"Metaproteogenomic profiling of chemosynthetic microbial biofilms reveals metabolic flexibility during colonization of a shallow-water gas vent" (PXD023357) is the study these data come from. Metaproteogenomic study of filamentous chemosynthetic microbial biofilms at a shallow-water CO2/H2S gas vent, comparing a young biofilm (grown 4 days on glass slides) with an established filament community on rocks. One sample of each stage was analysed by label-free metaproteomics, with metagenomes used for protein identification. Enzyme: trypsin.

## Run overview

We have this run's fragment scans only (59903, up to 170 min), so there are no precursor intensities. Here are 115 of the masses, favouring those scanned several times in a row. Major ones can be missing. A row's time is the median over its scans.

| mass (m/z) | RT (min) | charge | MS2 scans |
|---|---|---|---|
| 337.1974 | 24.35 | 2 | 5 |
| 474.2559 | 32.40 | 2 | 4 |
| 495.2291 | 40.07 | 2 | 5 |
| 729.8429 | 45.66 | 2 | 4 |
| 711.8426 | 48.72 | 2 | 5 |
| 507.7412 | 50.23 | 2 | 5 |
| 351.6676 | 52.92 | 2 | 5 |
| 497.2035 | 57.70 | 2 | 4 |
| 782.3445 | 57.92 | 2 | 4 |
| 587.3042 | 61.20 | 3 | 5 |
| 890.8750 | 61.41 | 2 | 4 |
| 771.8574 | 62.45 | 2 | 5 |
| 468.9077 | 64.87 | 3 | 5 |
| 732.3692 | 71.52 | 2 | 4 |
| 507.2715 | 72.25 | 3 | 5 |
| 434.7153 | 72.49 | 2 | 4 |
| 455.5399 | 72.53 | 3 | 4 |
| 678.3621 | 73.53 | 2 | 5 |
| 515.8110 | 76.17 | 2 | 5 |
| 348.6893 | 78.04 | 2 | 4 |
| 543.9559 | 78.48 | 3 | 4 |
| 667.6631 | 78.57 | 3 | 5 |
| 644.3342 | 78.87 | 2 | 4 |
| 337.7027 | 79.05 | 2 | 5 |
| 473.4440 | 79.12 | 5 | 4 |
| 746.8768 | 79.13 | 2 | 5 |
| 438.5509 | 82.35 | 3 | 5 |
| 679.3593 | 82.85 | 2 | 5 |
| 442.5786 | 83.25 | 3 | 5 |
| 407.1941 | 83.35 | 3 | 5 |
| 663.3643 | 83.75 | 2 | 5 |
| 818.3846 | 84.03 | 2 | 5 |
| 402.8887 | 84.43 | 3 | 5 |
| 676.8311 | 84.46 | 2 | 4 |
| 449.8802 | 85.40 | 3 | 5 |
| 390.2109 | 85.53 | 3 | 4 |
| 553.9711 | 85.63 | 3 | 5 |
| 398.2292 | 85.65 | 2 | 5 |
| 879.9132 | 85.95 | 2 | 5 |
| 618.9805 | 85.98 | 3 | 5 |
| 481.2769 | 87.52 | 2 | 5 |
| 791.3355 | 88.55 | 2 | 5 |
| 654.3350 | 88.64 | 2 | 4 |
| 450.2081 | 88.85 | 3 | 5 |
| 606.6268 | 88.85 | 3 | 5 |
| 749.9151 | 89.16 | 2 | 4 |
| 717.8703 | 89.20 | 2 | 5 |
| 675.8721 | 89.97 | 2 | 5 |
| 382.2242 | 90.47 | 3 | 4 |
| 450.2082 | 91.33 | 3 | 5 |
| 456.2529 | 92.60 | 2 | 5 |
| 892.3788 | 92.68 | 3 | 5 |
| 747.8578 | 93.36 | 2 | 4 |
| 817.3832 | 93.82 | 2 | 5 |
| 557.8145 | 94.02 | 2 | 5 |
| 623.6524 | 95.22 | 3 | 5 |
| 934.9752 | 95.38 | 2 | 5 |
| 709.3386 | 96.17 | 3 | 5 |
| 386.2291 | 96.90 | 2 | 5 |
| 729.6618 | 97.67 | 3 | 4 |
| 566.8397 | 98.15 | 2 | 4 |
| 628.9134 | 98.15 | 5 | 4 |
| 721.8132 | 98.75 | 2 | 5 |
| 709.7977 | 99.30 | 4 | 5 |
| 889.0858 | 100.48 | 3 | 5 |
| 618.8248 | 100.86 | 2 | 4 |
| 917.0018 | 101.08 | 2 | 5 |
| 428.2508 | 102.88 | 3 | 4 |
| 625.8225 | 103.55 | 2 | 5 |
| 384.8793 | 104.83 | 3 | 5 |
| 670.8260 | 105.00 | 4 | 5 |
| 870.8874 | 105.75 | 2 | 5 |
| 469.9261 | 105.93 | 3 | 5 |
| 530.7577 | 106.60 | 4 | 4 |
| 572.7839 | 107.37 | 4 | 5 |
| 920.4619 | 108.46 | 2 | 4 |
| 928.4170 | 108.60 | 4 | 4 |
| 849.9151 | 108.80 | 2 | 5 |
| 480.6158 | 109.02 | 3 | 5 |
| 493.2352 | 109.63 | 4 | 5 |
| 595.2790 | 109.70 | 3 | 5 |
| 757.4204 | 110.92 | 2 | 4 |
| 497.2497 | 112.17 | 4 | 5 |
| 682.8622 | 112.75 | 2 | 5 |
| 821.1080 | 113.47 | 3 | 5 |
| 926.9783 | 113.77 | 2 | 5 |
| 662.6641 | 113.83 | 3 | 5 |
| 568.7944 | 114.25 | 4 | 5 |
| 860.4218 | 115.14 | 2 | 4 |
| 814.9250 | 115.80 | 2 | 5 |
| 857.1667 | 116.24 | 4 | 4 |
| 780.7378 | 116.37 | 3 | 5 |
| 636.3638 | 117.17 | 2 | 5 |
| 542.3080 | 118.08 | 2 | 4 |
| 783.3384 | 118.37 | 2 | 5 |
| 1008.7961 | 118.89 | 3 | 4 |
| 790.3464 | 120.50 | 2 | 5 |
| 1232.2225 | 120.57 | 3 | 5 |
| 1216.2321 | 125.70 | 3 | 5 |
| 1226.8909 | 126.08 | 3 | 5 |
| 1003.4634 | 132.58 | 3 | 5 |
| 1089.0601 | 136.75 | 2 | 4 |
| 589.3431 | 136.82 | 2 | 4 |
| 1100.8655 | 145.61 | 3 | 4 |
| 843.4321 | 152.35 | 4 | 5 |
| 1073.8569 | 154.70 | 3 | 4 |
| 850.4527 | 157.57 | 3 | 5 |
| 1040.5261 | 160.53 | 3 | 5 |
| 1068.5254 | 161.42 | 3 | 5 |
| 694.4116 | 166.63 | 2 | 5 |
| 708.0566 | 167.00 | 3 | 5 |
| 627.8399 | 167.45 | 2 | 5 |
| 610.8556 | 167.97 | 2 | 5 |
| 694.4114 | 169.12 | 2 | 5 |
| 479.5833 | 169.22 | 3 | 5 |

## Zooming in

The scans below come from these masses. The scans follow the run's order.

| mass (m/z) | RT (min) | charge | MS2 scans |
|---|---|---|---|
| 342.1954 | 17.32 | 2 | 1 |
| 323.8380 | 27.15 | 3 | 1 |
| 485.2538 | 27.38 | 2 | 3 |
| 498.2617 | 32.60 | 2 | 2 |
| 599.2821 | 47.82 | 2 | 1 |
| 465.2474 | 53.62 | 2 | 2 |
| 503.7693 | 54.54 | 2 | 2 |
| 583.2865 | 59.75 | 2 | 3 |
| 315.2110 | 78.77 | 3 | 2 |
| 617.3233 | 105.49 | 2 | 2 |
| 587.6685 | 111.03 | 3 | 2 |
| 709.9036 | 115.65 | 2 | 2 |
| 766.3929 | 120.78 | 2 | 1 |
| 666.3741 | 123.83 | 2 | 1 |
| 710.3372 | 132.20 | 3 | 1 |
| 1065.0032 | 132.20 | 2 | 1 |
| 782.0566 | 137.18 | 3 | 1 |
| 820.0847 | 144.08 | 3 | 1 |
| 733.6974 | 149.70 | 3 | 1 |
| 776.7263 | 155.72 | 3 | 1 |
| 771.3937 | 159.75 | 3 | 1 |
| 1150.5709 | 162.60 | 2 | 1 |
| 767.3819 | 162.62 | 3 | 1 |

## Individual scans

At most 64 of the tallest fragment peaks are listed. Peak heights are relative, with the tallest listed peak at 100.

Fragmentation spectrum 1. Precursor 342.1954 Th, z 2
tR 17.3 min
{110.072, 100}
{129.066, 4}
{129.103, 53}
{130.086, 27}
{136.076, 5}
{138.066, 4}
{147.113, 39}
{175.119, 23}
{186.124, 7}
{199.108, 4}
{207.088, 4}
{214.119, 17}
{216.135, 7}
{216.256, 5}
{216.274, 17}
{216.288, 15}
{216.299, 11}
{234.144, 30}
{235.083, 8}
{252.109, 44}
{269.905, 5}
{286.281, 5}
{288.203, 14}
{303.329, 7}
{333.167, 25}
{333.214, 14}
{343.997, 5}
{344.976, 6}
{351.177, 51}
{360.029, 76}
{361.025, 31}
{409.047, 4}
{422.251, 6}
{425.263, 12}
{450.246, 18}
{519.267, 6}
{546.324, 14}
Possible peptides:
1. HAAAVSK (65%)
Peak labels: Imm-H = 110.072; y1-H2O = 129.103; b4 = 351.177; y1 = 147.113; y2 = 234.144; y1-NH3 = 130.086; b4-H2O = 333.167; b5 = 450.246; AAA internal = 214.119; y6 = 546.324; y3 = 333.214; y2-H2O = 216.135; b6-H2O = 519.267; a5 = 422.251

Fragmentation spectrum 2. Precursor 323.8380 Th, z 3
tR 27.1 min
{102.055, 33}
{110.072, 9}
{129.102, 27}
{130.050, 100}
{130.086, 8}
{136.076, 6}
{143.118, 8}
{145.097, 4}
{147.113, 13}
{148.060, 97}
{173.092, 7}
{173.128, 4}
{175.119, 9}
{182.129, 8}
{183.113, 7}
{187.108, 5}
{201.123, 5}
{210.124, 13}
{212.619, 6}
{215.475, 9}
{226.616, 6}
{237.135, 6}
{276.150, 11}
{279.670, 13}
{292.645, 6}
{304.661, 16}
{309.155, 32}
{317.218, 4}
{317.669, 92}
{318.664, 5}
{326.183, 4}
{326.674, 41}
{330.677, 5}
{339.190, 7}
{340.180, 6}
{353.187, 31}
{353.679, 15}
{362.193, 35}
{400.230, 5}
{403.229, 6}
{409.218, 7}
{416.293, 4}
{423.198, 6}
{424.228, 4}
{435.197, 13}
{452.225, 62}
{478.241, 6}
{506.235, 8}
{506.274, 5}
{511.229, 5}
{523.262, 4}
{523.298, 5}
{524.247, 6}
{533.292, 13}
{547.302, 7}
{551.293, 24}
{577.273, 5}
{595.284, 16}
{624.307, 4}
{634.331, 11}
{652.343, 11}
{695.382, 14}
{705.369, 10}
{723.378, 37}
Possible peptides:
1. KGEHVTAVE (99%)
Peak labels: y1-H2O = 130.050; y1 = 148.060; b6-H2O^2 = 317.669; b4 = 452.225; b6^2 = 326.674; b7 = 723.378; b7^2 = 362.193; Imm-E = 102.055; b7-H2O^2 = 353.187; b5 = 551.293; b7-NH3^2 = 353.679; a7 = 695.382; b4-NH3 = 435.197; b6-H2O = 634.331; b5^2 = 276.150; b6 = 652.343; b7-H2O = 705.369; Imm-H = 110.072; VT-H2O internal = 183.113; HVTA internal = 409.218; TA internal = 173.092; b4^2 = 226.616; HV internal = 237.135; GEHV internal = 423.198; a5 = 523.298; VT internal = 201.123; a4 = 424.228; TA-CO internal = 145.097; VT-CO internal = 173.128

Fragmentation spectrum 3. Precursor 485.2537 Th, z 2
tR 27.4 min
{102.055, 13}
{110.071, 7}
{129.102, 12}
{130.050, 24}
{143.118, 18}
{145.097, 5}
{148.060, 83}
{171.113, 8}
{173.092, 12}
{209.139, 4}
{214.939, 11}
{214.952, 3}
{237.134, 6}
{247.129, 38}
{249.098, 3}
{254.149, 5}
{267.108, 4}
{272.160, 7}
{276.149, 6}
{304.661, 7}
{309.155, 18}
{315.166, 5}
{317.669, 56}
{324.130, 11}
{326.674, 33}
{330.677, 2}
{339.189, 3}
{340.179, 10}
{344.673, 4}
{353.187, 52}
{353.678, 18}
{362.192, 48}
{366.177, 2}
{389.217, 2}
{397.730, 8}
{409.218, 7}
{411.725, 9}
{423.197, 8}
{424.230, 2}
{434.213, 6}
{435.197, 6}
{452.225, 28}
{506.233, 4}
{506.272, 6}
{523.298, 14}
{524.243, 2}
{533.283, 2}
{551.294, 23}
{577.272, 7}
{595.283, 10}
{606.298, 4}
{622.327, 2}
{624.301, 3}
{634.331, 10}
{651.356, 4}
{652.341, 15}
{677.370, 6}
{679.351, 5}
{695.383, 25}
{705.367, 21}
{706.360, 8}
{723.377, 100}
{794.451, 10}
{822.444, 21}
The same neutral mass as scan 2, at another charge and at about the same time. The peaks in common include scan 2's b4, b5, b5^2, b6, b6^2, b7, b7^2 and y1.
Possible peptides:
1. KGEHVTAVE (99%)
Peak labels: b7 = 723.377; y1 = 148.060; b6-H2O^2 = 317.669; b7-H2O^2 = 353.187; b7^2 = 362.192; y2 = 247.129; b6^2 = 326.674; b4 = 452.225; a7 = 695.383; y1-H2O = 130.050; b5 = 551.294; b7-H2O = 705.367; b8 = 822.444; AV-CO internal = 143.118; b7-NH3^2 = 353.678; b6 = 652.341; a5 = 523.298; Imm-E = 102.055; TA internal = 173.092; GEH internal = 324.130; a8 = 794.451; b6-H2O = 634.331; b8^2 = 411.725; AV internal = 171.113; GEHV internal = 423.197; VTA internal = 272.160; Imm-H = 110.071; HVTA internal = 409.218; HV internal = 237.134; b5^2 = 276.149; b4-NH3 = 435.197; b4-H2O = 434.213; TA-CO internal = 145.097; VTA-H2O internal = 254.149; b3 = 315.166; EH internal = 267.108; HV-CO internal = 209.139; EH-H2O internal = 249.098; a4 = 424.230; EHV internal = 366.177; b5-H2O = 533.283

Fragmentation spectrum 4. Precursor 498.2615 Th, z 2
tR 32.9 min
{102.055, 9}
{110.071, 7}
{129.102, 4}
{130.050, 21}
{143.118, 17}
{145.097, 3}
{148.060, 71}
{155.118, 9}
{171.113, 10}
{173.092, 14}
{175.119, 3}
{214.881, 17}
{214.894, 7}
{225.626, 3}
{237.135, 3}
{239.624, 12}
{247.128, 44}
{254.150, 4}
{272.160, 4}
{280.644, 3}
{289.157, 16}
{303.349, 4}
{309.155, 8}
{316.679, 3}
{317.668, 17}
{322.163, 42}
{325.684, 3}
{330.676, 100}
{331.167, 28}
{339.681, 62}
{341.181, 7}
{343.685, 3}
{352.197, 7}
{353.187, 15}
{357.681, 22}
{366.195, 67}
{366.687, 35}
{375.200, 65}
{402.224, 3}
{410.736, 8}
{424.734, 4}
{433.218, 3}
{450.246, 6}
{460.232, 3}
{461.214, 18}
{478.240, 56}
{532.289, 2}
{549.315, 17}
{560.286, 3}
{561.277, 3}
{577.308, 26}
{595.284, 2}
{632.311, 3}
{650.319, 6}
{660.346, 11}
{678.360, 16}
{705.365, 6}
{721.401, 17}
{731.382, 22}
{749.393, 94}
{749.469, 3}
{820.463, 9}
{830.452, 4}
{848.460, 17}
Against scan 3, this peptide measures about 26.02 Da heavier. The peaks in common include that scan's y1 and y2. Moved by the same mass, divided by the ion's charge: scan 3's b3 to 341.181, b4 to 478.240, b5 to 577.308, b5^2 to 289.157, b6 to 678.360.
Possible peptides:
1. (+26.02)-KGEHVTAVE (85%)
Peak labels: b6-H2O^2 = 330.676; b7 = 749.393; y1 = 148.060; b7-H2O^2 = 366.195; b7^2 = 375.200; b6^2 = 339.681; b4 = 478.240; y2 = 247.128; b7-NH3^2 = 366.687; b6-NH3^2 = 331.167; b5 = 577.308; b7-H2O = 731.382; y1-H2O = 130.050; b4-NH3 = 461.214; a7 = 721.401; AV-CO internal = 143.118; b8 = 848.460; a5 = 549.315; b5^2 = 289.157; b6 = 678.360; TA internal = 173.092; b4^2 = 239.624; b6-H2O = 660.346; AV internal = 171.113; Imm-E = 102.055; a8 = 820.463; b1 = 155.118; Imm-H = 110.071; b3 = 341.181; a4 = 450.246; b8-H2O = 830.452; b8^2 = 424.734; VTA-H2O internal = 254.150; VTA internal = 272.160; b5-NH3^2 = 280.644; b4-H2O = 460.232; HV internal = 237.135; b5-NH3 = 560.286; TA-CO internal = 145.097

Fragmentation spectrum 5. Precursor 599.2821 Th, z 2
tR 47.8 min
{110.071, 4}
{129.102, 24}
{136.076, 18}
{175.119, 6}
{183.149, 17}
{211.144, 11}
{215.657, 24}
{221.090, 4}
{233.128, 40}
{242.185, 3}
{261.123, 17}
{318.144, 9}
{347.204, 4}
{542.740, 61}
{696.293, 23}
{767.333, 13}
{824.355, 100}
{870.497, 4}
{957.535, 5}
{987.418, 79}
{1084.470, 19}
Possible peptides:
1. IPYGAGEM(+31.99)ATR (85%)
Peak labels: y8 = 824.355; y9 = 987.418; y10^2 = 542.740; PY-CO internal = 233.128; y6 = 696.293; y10 = 1084.470; Imm-Y = 136.076; a2 = 183.149; PY internal = 261.123; y7 = 767.333; b2 = 211.144; PYG internal = 318.144; y1 = 175.119; YG internal = 221.090; y3 = 347.204

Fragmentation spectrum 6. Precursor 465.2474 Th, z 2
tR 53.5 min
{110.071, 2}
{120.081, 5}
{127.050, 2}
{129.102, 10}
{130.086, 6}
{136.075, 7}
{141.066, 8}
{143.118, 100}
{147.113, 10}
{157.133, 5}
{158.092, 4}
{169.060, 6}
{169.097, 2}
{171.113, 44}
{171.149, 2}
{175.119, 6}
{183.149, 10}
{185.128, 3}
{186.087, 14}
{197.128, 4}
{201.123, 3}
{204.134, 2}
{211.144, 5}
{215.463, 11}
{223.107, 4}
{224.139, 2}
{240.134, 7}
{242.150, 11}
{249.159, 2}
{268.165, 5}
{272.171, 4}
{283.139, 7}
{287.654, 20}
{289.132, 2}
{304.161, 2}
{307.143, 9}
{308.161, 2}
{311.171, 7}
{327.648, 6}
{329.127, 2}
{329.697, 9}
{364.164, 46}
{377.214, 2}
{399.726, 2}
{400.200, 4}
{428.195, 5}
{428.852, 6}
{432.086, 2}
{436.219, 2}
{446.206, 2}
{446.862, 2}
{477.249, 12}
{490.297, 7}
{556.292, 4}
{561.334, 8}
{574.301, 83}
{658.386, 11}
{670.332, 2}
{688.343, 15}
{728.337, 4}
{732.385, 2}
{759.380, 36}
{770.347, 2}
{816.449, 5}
Possible peptides:
1. GIANPIGC(+57.02)K (99%)
Peak labels: a2 = 143.118; y5 = 574.301; y3 = 364.164; b2 = 171.113; y7 = 759.380; y5^2 = 287.654; y6 = 688.343; AN internal = 186.087; y4 = 477.249; b3 = 242.150; y1-H2O = 129.102; PI-CO internal = 183.149; y1 = 147.113; y2 = 307.143; ANP internal = 283.139; y1-NH3 = 130.086; PIG internal = 268.165; PIGC(+57.02) internal = 428.195; IA-CO internal = 157.133; PI internal = 211.144; AN-CO internal = 158.092; IA internal = 185.128; b5-NH3 = 436.219; b3-H2O = 224.139; y2-H2O = 289.132

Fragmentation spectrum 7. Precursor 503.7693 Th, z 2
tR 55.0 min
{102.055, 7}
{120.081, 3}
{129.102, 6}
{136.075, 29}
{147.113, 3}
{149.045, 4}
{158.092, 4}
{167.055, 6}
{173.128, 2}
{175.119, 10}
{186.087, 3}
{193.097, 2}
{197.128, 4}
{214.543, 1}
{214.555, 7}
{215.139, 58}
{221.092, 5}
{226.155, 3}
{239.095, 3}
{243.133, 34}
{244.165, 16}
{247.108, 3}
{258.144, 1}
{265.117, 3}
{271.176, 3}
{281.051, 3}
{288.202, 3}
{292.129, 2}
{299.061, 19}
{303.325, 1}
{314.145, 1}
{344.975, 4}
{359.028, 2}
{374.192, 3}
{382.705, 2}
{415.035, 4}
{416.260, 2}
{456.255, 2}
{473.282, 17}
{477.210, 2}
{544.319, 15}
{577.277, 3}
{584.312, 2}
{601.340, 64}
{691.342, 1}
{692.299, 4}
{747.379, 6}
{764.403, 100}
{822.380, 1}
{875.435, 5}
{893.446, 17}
Possible peptides:
1. LEYGAGQIR (99%)
Peak labels: y7 = 764.403; y6 = 601.340; a2 = 215.139; b2 = 243.133; Imm-Y = 136.075; y8 = 893.446; y4 = 473.282; y5 = 544.319; y1 = 175.119; Imm-E = 102.055; y7-NH3 = 747.379; y8-H2O = 875.435; YG internal = 221.092; y1-NH3 = 158.092; y2 = 288.202; GQ internal = 186.087; y2-NH3 = 271.176; y7-NH3^2 = 374.192; y4-NH3 = 456.255; y7^2 = 382.705; y6-NH3 = 584.312; y3 = 416.260; YG-CO internal = 193.097; YGA internal = 292.129; GAGQ internal = 314.145

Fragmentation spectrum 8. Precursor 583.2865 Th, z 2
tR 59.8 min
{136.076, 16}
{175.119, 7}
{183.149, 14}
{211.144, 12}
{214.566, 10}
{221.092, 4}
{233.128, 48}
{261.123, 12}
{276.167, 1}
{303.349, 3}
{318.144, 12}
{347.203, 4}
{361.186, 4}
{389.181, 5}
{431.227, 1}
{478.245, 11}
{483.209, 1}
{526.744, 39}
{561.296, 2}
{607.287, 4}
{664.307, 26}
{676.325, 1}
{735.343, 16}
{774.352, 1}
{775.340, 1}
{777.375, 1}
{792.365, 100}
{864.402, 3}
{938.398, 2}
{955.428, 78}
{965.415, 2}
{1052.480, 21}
Against scan 5, this peptide measures about 31.99 Da lighter. Shared peaks include that scan's b2, y1 and y3. Shifted by that mass: that scan's y6 to 664.307, y7 to 735.343, y8 to 792.365, y9 to 955.428, y10 to 1052.480.
Possible peptides:
1. IPYGAGEMATR (99%)
Peak labels: y8 = 792.365; y9 = 955.428; PY-CO internal = 233.128; y10^2 = 526.744; y6 = 664.307; y10 = 1052.480; Imm-Y = 136.076; y7 = 735.343; a2 = 183.149; PY internal = 261.123; PYG internal = 318.144; b2 = 211.144; y4 = 478.245; y1 = 175.119; PYGA internal = 389.181; y3 = 347.203; y5 = 607.287; YG internal = 221.092; y9-NH3 = 938.398; y8-NH3 = 775.340; b4 = 431.227; y2 = 276.167; y8-H2O = 774.352

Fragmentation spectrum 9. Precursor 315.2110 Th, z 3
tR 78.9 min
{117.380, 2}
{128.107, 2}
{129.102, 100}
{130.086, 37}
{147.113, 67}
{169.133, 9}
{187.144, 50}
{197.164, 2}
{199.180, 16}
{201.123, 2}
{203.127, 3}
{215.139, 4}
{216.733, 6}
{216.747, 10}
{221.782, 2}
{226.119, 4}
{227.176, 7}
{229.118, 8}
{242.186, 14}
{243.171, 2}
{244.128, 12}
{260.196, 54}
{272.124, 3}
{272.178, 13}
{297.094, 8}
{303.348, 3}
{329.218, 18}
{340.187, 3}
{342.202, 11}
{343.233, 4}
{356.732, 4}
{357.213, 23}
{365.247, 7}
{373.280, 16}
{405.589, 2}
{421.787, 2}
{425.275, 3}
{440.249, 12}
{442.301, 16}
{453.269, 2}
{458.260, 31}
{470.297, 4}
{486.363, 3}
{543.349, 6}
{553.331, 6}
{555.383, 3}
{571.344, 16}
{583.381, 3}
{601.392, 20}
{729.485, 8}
Possible peptides:
1. TLKDIILK (99%)
Peak labels: y1-H2O = 129.102; y1 = 147.113; y2 = 260.196; y3^2 = 187.144; y1-NH3 = 130.086; b4 = 458.260; LKD internal = 357.213; y5 = 601.392; b5 = 571.344; y3 = 373.280; II-CO internal = 199.180; y2-H2O = 242.186; b4-H2O = 440.249; KD internal = 244.128; DII internal = 342.202; y6 = 729.485; DI internal = 229.118; y6^2 = 365.247; II internal = 227.176; a5 = 543.349; b5-H2O = 553.331; b3 = 343.233; y6-NH3^2 = 356.732; b2 = 215.139; LKDI internal = 470.297; y5-H2O = 583.381; y4 = 486.363; y7^2 = 421.787; DI-CO internal = 201.123; y2-NH3 = 243.171

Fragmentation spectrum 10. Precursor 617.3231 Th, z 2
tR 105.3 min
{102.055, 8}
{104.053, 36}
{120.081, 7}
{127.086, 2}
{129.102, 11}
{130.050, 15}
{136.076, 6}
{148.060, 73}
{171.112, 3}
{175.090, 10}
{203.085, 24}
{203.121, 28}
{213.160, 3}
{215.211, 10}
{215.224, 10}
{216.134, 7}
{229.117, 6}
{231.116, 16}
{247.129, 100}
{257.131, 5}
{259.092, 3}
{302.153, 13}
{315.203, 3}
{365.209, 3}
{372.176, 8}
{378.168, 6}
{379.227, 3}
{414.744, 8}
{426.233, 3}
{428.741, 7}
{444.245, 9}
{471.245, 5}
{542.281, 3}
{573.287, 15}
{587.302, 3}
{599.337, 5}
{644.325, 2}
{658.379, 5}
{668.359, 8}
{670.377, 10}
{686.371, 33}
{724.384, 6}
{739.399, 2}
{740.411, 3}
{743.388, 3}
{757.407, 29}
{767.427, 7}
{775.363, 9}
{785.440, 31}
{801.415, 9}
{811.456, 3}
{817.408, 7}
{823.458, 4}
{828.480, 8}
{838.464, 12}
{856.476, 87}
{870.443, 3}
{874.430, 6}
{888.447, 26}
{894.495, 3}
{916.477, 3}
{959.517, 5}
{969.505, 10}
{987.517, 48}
Possible peptides:
1. VSKEELVAMVE (99%)
Peak labels: y2 = 247.129; b8 = 856.476; y1 = 148.060; b9 = 987.517; Imm-M = 104.053; b6 = 686.371; b7 = 785.440; MV-CO internal = 203.121; AM internal = 203.085; MV internal = 231.116; b5 = 573.287; y1-H2O = 130.050; VAM internal = 302.153; b8-H2O = 838.464; b9-H2O = 969.505; AM-CO internal = 175.090; b4 = 444.245; EEL internal = 372.176; b6-H2O = 668.359; a8 = 828.480; Imm-E = 102.055; b7-H2O = 767.427; b8^2 = 428.741; SK internal = 216.134; y3 = 378.168; y2-H2O = 229.117; a6 = 658.379; a9 = 959.517; EELV internal = 471.245; b4-H2O = 426.233; LV internal = 213.160; b3 = 315.203; VA internal = 171.112; EE internal = 259.092

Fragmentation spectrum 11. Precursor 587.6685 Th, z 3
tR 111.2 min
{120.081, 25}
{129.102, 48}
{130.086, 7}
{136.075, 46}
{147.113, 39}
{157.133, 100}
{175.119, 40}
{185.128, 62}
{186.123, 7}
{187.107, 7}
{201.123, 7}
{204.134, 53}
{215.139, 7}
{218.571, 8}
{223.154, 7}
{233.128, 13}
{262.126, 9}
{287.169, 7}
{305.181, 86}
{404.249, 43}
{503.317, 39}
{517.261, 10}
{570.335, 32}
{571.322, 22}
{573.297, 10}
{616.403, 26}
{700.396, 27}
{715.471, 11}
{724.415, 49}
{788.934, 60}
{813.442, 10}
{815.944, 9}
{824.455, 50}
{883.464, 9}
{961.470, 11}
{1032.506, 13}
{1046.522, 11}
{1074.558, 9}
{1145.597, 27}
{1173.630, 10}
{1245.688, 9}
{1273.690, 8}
Possible peptides:
1. LAEGIRDQYVLVVTGK (99%)
Peak labels: a2 = 157.133; y3 = 305.181; b2 = 185.128; y14^2 = 788.934; y2 = 204.134; y15^2 = 824.455; y13^2 = 724.415; y1-H2O = 129.102; Imm-Y = 136.075; y4 = 404.249; y1 = 147.113; y5 = 503.317; b10 = 1145.597; y6 = 616.403; b9 = 1046.522; y7 = 715.471; b10^2 = 573.297; y15-NH3^2 = 815.944; b8 = 883.464; y2-H2O = 186.123; y1-NH3 = 130.086; y3-H2O = 287.169; y2-NH3 = 187.107; VT internal = 201.123

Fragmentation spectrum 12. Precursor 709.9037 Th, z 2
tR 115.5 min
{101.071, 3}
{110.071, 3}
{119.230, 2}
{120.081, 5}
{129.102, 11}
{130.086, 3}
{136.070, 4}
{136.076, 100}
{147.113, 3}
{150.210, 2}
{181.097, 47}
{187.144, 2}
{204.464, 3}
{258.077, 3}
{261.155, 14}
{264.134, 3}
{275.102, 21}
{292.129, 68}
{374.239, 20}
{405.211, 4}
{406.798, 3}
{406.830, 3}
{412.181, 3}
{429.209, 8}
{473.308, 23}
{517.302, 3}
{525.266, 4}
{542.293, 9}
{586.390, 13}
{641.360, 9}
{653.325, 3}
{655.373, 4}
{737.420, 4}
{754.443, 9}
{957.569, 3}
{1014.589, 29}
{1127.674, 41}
Possible peptides:
1. YQLGGSNILVLNK (75%)
2. YQLGGSNIIVLNK (25%)
Leucine and isoleucine cannot be told apart here.
Peak labels (first sequence): Imm-Y = 136.076; b2 = 292.129; y11 = 1127.674; y10 = 1014.589; y4 = 473.308; b2-NH3 = 275.102; y3 = 374.239; y2 = 261.155; y5 = 586.390; y1-H2O = 129.102; b3 = 405.211; y9 = 957.569; y1-NH3 = 130.086; a2 = 264.134; y1 = 147.113; Imm-Q = 101.071

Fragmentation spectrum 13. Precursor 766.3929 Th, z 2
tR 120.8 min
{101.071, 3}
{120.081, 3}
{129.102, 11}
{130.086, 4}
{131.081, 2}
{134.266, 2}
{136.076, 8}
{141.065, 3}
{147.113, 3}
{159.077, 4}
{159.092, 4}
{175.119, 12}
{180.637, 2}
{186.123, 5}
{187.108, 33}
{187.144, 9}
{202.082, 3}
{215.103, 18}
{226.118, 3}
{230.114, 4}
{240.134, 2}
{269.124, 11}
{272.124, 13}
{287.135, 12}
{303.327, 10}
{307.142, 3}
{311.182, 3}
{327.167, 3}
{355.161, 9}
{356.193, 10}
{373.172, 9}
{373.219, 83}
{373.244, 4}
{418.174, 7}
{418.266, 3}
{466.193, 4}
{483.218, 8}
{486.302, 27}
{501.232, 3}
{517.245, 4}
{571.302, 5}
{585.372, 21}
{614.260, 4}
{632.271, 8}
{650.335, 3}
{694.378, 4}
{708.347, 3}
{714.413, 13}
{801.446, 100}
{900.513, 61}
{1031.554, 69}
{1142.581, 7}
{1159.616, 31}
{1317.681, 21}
Possible peptides:
1. DVGTQMVSEVIPTR (99%)
Peak labels: y7 = 801.446; y3 = 373.219; y9 = 1031.554; y8 = 900.513; a2 = 187.108; y10 = 1159.616; y4 = 486.302; y5 = 585.372; y12 = 1317.681; b2 = 215.103; b3 = 272.124; y6 = 714.413; GTQ internal = 287.135; y1 = 175.119; GTQ-H2O internal = 269.124; y3-NH3 = 356.193; b4-H2O = 355.161; b4 = 373.172; b6 = 632.271; b5-H2O = 483.218; y10-NH3 = 1142.581; GTQM internal = 418.174; y10-H2O^2 = 571.302; GT internal = 159.077; TQ internal = 230.114; b6-H2O = 614.260; b5 = 501.232; Imm-Q = 101.071; y12-H2O^2 = 650.335; GT-H2O internal = 141.065; GT-CO internal = 131.081

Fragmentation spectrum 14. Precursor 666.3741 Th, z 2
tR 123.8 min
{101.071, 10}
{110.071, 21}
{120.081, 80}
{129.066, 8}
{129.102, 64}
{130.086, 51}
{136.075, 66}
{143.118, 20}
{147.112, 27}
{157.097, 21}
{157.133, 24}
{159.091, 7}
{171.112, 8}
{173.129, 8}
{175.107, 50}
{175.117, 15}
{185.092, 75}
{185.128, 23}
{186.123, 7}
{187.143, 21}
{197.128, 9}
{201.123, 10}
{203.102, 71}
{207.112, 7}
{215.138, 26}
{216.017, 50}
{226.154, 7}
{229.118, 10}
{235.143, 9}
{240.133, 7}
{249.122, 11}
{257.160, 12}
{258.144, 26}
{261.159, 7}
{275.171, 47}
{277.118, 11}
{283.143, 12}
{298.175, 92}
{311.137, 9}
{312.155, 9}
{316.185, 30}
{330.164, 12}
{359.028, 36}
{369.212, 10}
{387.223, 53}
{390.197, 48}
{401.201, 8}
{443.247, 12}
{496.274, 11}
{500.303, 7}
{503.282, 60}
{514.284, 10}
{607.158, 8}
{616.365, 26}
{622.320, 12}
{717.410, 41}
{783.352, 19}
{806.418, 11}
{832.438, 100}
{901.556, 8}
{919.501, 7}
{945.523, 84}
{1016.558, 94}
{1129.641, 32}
Possible peptides:
1. TTLAIDTIIN(+0.98)QK (95%)
Peak labels: y7 = 832.438; y9 = 1016.558; b3-H2O = 298.175; y8 = 945.523; b2-H2O = 185.092; b2 = 203.102; y1-H2O = 129.102; y4 = 503.282; b4 = 387.223; y1-NH3 = 130.086; a2 = 175.107; y3 = 390.197; y2 = 275.171; y6 = 717.410; y10 = 1129.641; b3 = 316.185; y1 = 147.112; TL internal = 215.138; y5 = 616.365; y2-NH3 = 258.144; LA-CO internal = 157.133; LA internal = 185.128; TL-CO internal = 187.143; y2-H2O = 257.160; IDTI internal = 443.247; IDT internal = 330.164; ID-CO internal = 201.123; ID internal = 229.118; b4-H2O = 369.212; Imm-Q = 101.071; TL-H2O internal = 197.128; IDT-H2O internal = 312.155; AIDT internal = 401.201; b5 = 500.303

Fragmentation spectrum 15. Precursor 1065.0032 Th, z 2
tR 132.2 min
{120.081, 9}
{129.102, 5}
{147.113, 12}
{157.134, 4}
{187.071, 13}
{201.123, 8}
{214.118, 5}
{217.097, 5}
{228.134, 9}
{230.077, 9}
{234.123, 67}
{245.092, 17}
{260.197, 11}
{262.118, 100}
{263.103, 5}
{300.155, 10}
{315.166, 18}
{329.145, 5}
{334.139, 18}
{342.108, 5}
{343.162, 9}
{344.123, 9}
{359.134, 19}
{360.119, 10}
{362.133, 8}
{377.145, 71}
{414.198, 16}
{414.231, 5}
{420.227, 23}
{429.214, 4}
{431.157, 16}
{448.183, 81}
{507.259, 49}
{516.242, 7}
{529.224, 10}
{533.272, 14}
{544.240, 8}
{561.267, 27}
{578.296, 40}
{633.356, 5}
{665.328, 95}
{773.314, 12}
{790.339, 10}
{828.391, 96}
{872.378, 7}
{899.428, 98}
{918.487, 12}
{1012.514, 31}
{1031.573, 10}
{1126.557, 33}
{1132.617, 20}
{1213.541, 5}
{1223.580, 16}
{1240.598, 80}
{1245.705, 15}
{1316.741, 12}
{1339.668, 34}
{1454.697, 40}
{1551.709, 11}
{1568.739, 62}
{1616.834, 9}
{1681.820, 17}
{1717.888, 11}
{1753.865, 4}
Possible peptides:
1. NFDALNDVNNLAYSASC(+57.02)IK (99%)
Peak labels: b2 = 262.118; y8 = 899.428; y7 = 828.391; y6 = 665.328; b4 = 448.183; y11 = 1240.598; b3 = 377.145; a2 = 234.123; y14 = 1568.739; y4 = 507.259; y5 = 578.296; y13 = 1454.697; y12 = 1339.668; y10 = 1126.557; y9 = 1012.514; b5 = 561.267; y3 = 420.227; b3-H2O = 359.134; FDA internal = 334.139; y15 = 1681.820; b2-NH3 = 245.092; y11-NH3 = 1223.580; b4-NH3 = 431.157; DALN internal = 414.198; a5 = 533.272; DA internal = 187.071; b7-NH3 = 773.314; y1 = 147.113; y2 = 260.197; b14 = 1551.709; b3-NH3 = 360.119; DAL internal = 300.155; b7 = 790.339; Imm-F = 120.081; LN internal = 228.134; ND internal = 230.077; LND internal = 343.162; b5-NH3 = 544.240; b8-NH3 = 872.378; y1-H2O = 129.102; VN internal = 214.118; NDV internal = 329.145; b11-NH3 = 1213.541; FD internal = 263.103

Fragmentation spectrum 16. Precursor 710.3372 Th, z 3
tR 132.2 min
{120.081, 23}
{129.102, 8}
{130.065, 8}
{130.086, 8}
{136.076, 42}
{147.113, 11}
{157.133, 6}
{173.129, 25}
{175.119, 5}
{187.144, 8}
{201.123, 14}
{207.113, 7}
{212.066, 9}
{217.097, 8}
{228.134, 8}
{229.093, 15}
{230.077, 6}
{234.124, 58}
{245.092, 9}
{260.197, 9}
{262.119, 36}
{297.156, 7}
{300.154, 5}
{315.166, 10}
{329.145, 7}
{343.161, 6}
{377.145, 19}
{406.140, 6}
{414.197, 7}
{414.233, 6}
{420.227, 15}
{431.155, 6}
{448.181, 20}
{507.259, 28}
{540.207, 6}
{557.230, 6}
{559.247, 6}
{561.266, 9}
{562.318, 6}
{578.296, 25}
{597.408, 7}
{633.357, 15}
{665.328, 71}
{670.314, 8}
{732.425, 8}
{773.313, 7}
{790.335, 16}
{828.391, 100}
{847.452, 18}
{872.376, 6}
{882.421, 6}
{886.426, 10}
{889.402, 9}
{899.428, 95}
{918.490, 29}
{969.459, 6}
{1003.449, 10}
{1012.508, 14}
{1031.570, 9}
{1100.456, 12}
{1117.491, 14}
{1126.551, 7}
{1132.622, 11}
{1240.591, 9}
Same neutral mass as scan 15, at another charge and at about the same time. Recurring here: that scan's y4, y5, y6, y7, y8, y9, y10 and y11.
Possible peptides:
1. NFDALNDVNNLAYSASC(+57.02)IK (99%)
Peak labels: y7 = 828.391; y8 = 899.428; y6 = 665.328; a2 = 234.124; Imm-Y = 136.076; b2 = 262.119; y4 = 507.259; y5 = 578.296; Imm-F = 120.081; b4 = 448.181; b3 = 377.145; b7 = 790.335; NN internal = 229.093; y3 = 420.227; b10 = 1117.491; y9 = 1012.508; b10-NH3 = 1100.456; y1 = 147.113; b9 = 1003.449; b5 = 561.266; y11 = 1240.591; b8 = 889.402; b2-NH3 = 245.092; y2 = 260.197; y1-NH3 = 130.086; y1-H2O = 129.102; LN internal = 228.134; DALN internal = 414.197; y10 = 1126.551; b7-NH3 = 773.313; NDV internal = 329.145; ND internal = 230.077; LND internal = 343.161; SASC(+57.02) internal = 406.140; b8-NH3 = 872.376; b4-NH3 = 431.155; DAL internal = 300.154

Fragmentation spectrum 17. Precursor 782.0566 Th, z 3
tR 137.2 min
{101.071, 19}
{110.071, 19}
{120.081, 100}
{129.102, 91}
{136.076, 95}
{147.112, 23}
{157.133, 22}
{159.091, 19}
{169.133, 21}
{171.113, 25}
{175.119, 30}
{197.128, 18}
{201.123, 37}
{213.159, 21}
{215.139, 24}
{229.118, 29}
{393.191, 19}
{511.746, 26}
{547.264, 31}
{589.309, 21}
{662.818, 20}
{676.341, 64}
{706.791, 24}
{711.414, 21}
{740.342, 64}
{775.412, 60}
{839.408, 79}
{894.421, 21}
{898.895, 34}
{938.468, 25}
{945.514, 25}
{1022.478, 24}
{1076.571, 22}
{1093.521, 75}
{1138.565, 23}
Possible peptides:
1. GQIGHC(+57.02)LGAAGAIEAVVSLM(+15.99)AM(+15.99)R (90%)
Peak labels: y7 = 839.408; b12 = 1093.521; y6 = 740.342; y6-CH4SO = 676.341; y7-CH4SO = 775.412; b12^2 = 547.264; y1 = 175.119; b11^2 = 511.746; y8 = 938.468; y9-CH4SO = 945.514; b11 = 1022.478; y10 = 1138.565; b9 = 894.421; y5-CH4SO = 589.309; Imm-Q = 101.071; y3 = 393.191; Imm-H = 110.071

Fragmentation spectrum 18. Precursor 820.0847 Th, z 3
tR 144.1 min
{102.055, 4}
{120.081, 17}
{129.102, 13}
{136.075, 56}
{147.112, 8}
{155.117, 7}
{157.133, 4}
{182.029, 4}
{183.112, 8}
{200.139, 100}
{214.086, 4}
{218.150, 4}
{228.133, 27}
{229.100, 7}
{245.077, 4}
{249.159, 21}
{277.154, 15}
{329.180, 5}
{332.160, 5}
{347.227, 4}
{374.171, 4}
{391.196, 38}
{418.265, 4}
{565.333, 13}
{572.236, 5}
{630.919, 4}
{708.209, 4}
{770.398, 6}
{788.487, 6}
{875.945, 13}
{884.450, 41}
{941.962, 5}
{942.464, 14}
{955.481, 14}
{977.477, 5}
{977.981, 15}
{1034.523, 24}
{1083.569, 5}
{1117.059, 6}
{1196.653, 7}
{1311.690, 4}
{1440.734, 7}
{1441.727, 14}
Possible peptides:
1. NLYLAN(+0.98)PMVEDLKFQDFSLAK selected as M+1 (90%)
Peak labels: a2 = 200.139; Imm-Y = 136.075; y15^2 = 884.450; b3 = 391.196; b2 = 228.133; LY-CO internal = 249.159; Imm-F = 120.081; LY internal = 277.154; y17^2 isotope = 977.981; y12 isotope = 1441.727; y8 = 955.481; y16^2 isotope = 942.464; y1-H2O = 129.102; y15-NH3^2 = 875.945; y5 = 565.333; y1 = 147.112; y10 = 1196.653; PM internal = 229.100; y12 = 1440.734; y13^2 = 770.398; y17^2 = 977.477; y16^2 = 941.962; y9 = 1083.569; PMVED internal = 572.236; b3-NH3 = 374.171; y11 = 1311.690; Imm-E = 102.055; y4 = 418.265; y2 = 218.150; ED internal = 245.077

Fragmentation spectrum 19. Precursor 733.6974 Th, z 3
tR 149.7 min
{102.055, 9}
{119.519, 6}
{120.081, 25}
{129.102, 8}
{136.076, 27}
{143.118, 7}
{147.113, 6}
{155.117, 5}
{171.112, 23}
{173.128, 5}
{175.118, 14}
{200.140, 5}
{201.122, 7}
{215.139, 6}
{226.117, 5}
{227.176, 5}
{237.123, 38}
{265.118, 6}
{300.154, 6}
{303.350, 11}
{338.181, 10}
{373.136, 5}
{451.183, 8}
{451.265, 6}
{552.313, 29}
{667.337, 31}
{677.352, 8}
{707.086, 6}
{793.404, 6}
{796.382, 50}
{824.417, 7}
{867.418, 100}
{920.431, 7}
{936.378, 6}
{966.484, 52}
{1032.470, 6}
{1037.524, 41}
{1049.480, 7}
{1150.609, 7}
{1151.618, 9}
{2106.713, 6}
Possible peptides: unknown

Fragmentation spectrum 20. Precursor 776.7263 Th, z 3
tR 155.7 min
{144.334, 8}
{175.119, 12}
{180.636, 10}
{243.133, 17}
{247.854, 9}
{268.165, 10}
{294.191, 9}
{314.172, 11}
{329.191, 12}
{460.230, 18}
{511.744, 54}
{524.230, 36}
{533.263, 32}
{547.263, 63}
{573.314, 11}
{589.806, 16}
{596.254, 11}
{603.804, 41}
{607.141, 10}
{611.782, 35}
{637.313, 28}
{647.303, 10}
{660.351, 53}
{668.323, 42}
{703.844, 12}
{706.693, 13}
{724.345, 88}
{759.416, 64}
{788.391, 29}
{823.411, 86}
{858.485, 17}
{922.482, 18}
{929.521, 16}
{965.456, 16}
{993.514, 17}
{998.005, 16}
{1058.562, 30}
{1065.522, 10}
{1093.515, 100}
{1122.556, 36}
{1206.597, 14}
Against scan 17, the neutral mass is about 15.99 Da lighter. Shared peaks include scan 17's b11^2, b12, b12^2 and y1. Moved by the same mass: that scan's y6 to 724.345, y7 to 823.411, y8 to 922.482, y10 to 1122.556.
Possible peptides:
1. GQIGHC(+57.02)LGAAGAIEAVVSLMAM(+15.99)R (65%)
2. GQIGHC(+57.02)LGAAGAIEAVVSLM(+15.99)AMR (35%)
The fragments leave the site open.
Peak labels (first sequence): b12 = 1093.515; y6 = 724.345; y7 = 823.411; y7-CH4SO = 759.416; b12^2 = 547.263; b11^2 = 511.744; y6-CH4SO = 660.351; b14^2 = 668.323; b13^2 = 603.804; y4 = 524.230; y10 = 1122.556; y10-CH4SO = 1058.562; y5 = 637.313; y4-CH4SO = 460.230; y8 = 922.482; y9 = 993.514; y8-CH4SO = 858.485; IE internal = 243.133; y9-CH4SO = 929.521; b10 = 965.456; b13 = 1206.597; y1 = 175.119; b15^2 = 703.844; y3-CH4SO = 329.191; y5-CH4SO = 573.314; AIE internal = 314.172; a12 = 1065.522

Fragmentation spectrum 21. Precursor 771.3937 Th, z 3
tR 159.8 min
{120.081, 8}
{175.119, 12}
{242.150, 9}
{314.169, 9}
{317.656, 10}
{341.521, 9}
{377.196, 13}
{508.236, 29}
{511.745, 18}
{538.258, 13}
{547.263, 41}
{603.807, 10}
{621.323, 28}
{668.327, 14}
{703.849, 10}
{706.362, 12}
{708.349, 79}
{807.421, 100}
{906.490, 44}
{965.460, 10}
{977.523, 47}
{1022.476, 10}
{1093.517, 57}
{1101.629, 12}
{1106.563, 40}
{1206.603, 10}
Against scan 17, the neutral mass is about 31.99 Da lighter. Shared peaks include scan 17's b11, b11^2, b12, b12^2 and y1. Moved by the same mass: that scan's y6 to 708.349, y7 to 807.421, y8 to 906.490, y10 to 1106.563.
Possible peptides:
1. GQIGHC(+57.02)LGAAGAIEAVVSLMAMR (99%)
Peak labels: y7 = 807.421; y6 = 708.349; b12 = 1093.517; y9 = 977.523; y8 = 906.490; b12^2 = 547.263; y10 = 1106.563; y4 = 508.236; y5 = 621.323; b11^2 = 511.745; b14^2 = 668.327; b12-H2O^2 = 538.258; y3 = 377.196; y1 = 175.119; b13^2 = 603.807; b15^2 = 703.849; b10 = 965.460; b13 = 1206.603; b11 = 1022.476; AIE internal = 314.169; QI internal = 242.150

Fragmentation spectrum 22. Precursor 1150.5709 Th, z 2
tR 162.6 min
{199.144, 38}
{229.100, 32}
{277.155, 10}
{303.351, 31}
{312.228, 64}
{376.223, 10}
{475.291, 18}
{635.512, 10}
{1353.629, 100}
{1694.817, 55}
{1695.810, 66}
Possible peptides:
1. VVLYMPMIPEAAYAMLAC(+57.02)TR (90%)
Peak labels: y12 = 1353.629; y15 isotope = 1695.810; b3 = 312.228; y15 = 1694.817; b2 = 199.144; MP internal = 229.100; b4 = 475.291; VLY internal = 376.223; LY internal = 277.155

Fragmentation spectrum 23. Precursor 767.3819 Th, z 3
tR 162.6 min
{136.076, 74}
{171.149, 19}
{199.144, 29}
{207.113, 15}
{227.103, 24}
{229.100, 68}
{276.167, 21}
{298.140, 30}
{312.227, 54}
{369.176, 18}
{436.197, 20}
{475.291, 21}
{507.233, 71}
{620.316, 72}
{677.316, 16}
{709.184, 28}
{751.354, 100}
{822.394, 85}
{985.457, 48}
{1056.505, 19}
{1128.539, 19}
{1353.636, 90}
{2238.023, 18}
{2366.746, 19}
Same neutral mass as scan 22, at another charge and at about the same time. The peaks in common include that scan's b2, b3, b4 and y12.
Possible peptides:
1. VVLYMPMIPEAAYAMLAC(+57.02)TR (99%)
Peak labels: y6 = 751.354; y12 = 1353.636; y7 = 822.394; Imm-Y = 136.076; y5 = 620.316; y4 = 507.233; MP internal = 229.100; b3 = 312.227; y8 = 985.457; PEA internal = 298.140; b2 = 199.144; PE internal = 227.103; y2 = 276.167; b4 = 475.291; y3 = 436.197; a2 = 171.149; y9 = 1056.505; PEAA internal = 369.176; y12^2 = 677.316

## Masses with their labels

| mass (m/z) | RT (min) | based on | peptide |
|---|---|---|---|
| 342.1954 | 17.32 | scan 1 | HAAAVSK (uncertain) |
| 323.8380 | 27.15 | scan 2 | KGEHVTAVE |
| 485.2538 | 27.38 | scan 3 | KGEHVTAVE |
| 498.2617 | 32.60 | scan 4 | (+26.02)-KGEHVTAVE |
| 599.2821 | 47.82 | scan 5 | IPYGAGEM(+31.99)ATR |
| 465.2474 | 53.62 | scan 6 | GIANPIGC(+57.02)K |
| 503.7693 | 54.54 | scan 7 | LEYGAGQIR |
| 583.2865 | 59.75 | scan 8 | IPYGAGEMATR |
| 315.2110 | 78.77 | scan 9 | TLKDIILK |
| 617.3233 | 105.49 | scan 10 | VSKEELVAMVE |
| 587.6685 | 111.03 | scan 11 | LAEGIRDQYVLVVTGK |
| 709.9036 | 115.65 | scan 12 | YQLGGSNILVLNK (I or L uncertain) |
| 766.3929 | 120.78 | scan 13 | DVGTQMVSEVIPTR |
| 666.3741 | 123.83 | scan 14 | TTLAIDTIIN(+0.98)QK |
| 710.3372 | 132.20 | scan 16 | NFDALNDVNNLAYSASC(+57.02)IK |
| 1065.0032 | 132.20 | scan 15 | NFDALNDVNNLAYSASC(+57.02)IK |
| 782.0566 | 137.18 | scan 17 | GQIGHC(+57.02)LGAAGAIEAVVSLM(+15.99)AM(+15.99)R |
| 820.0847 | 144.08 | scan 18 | NLYLAN(+0.98)PMVEDLKFQDFSLAK selected as M+1 |
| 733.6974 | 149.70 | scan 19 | not assigned |
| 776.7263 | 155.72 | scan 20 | GQIGHC(+57.02)LGAAGAIEAVVSLMAM(+15.99)R (site uncertain) |
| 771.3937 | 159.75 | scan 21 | GQIGHC(+57.02)LGAAGAIEAVVSLMAMR |
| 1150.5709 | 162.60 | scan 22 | VVLYMPMIPEAAYAMLAC(+57.02)TR |
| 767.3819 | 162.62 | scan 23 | VVLYMPMIPEAAYAMLAC(+57.02)TR |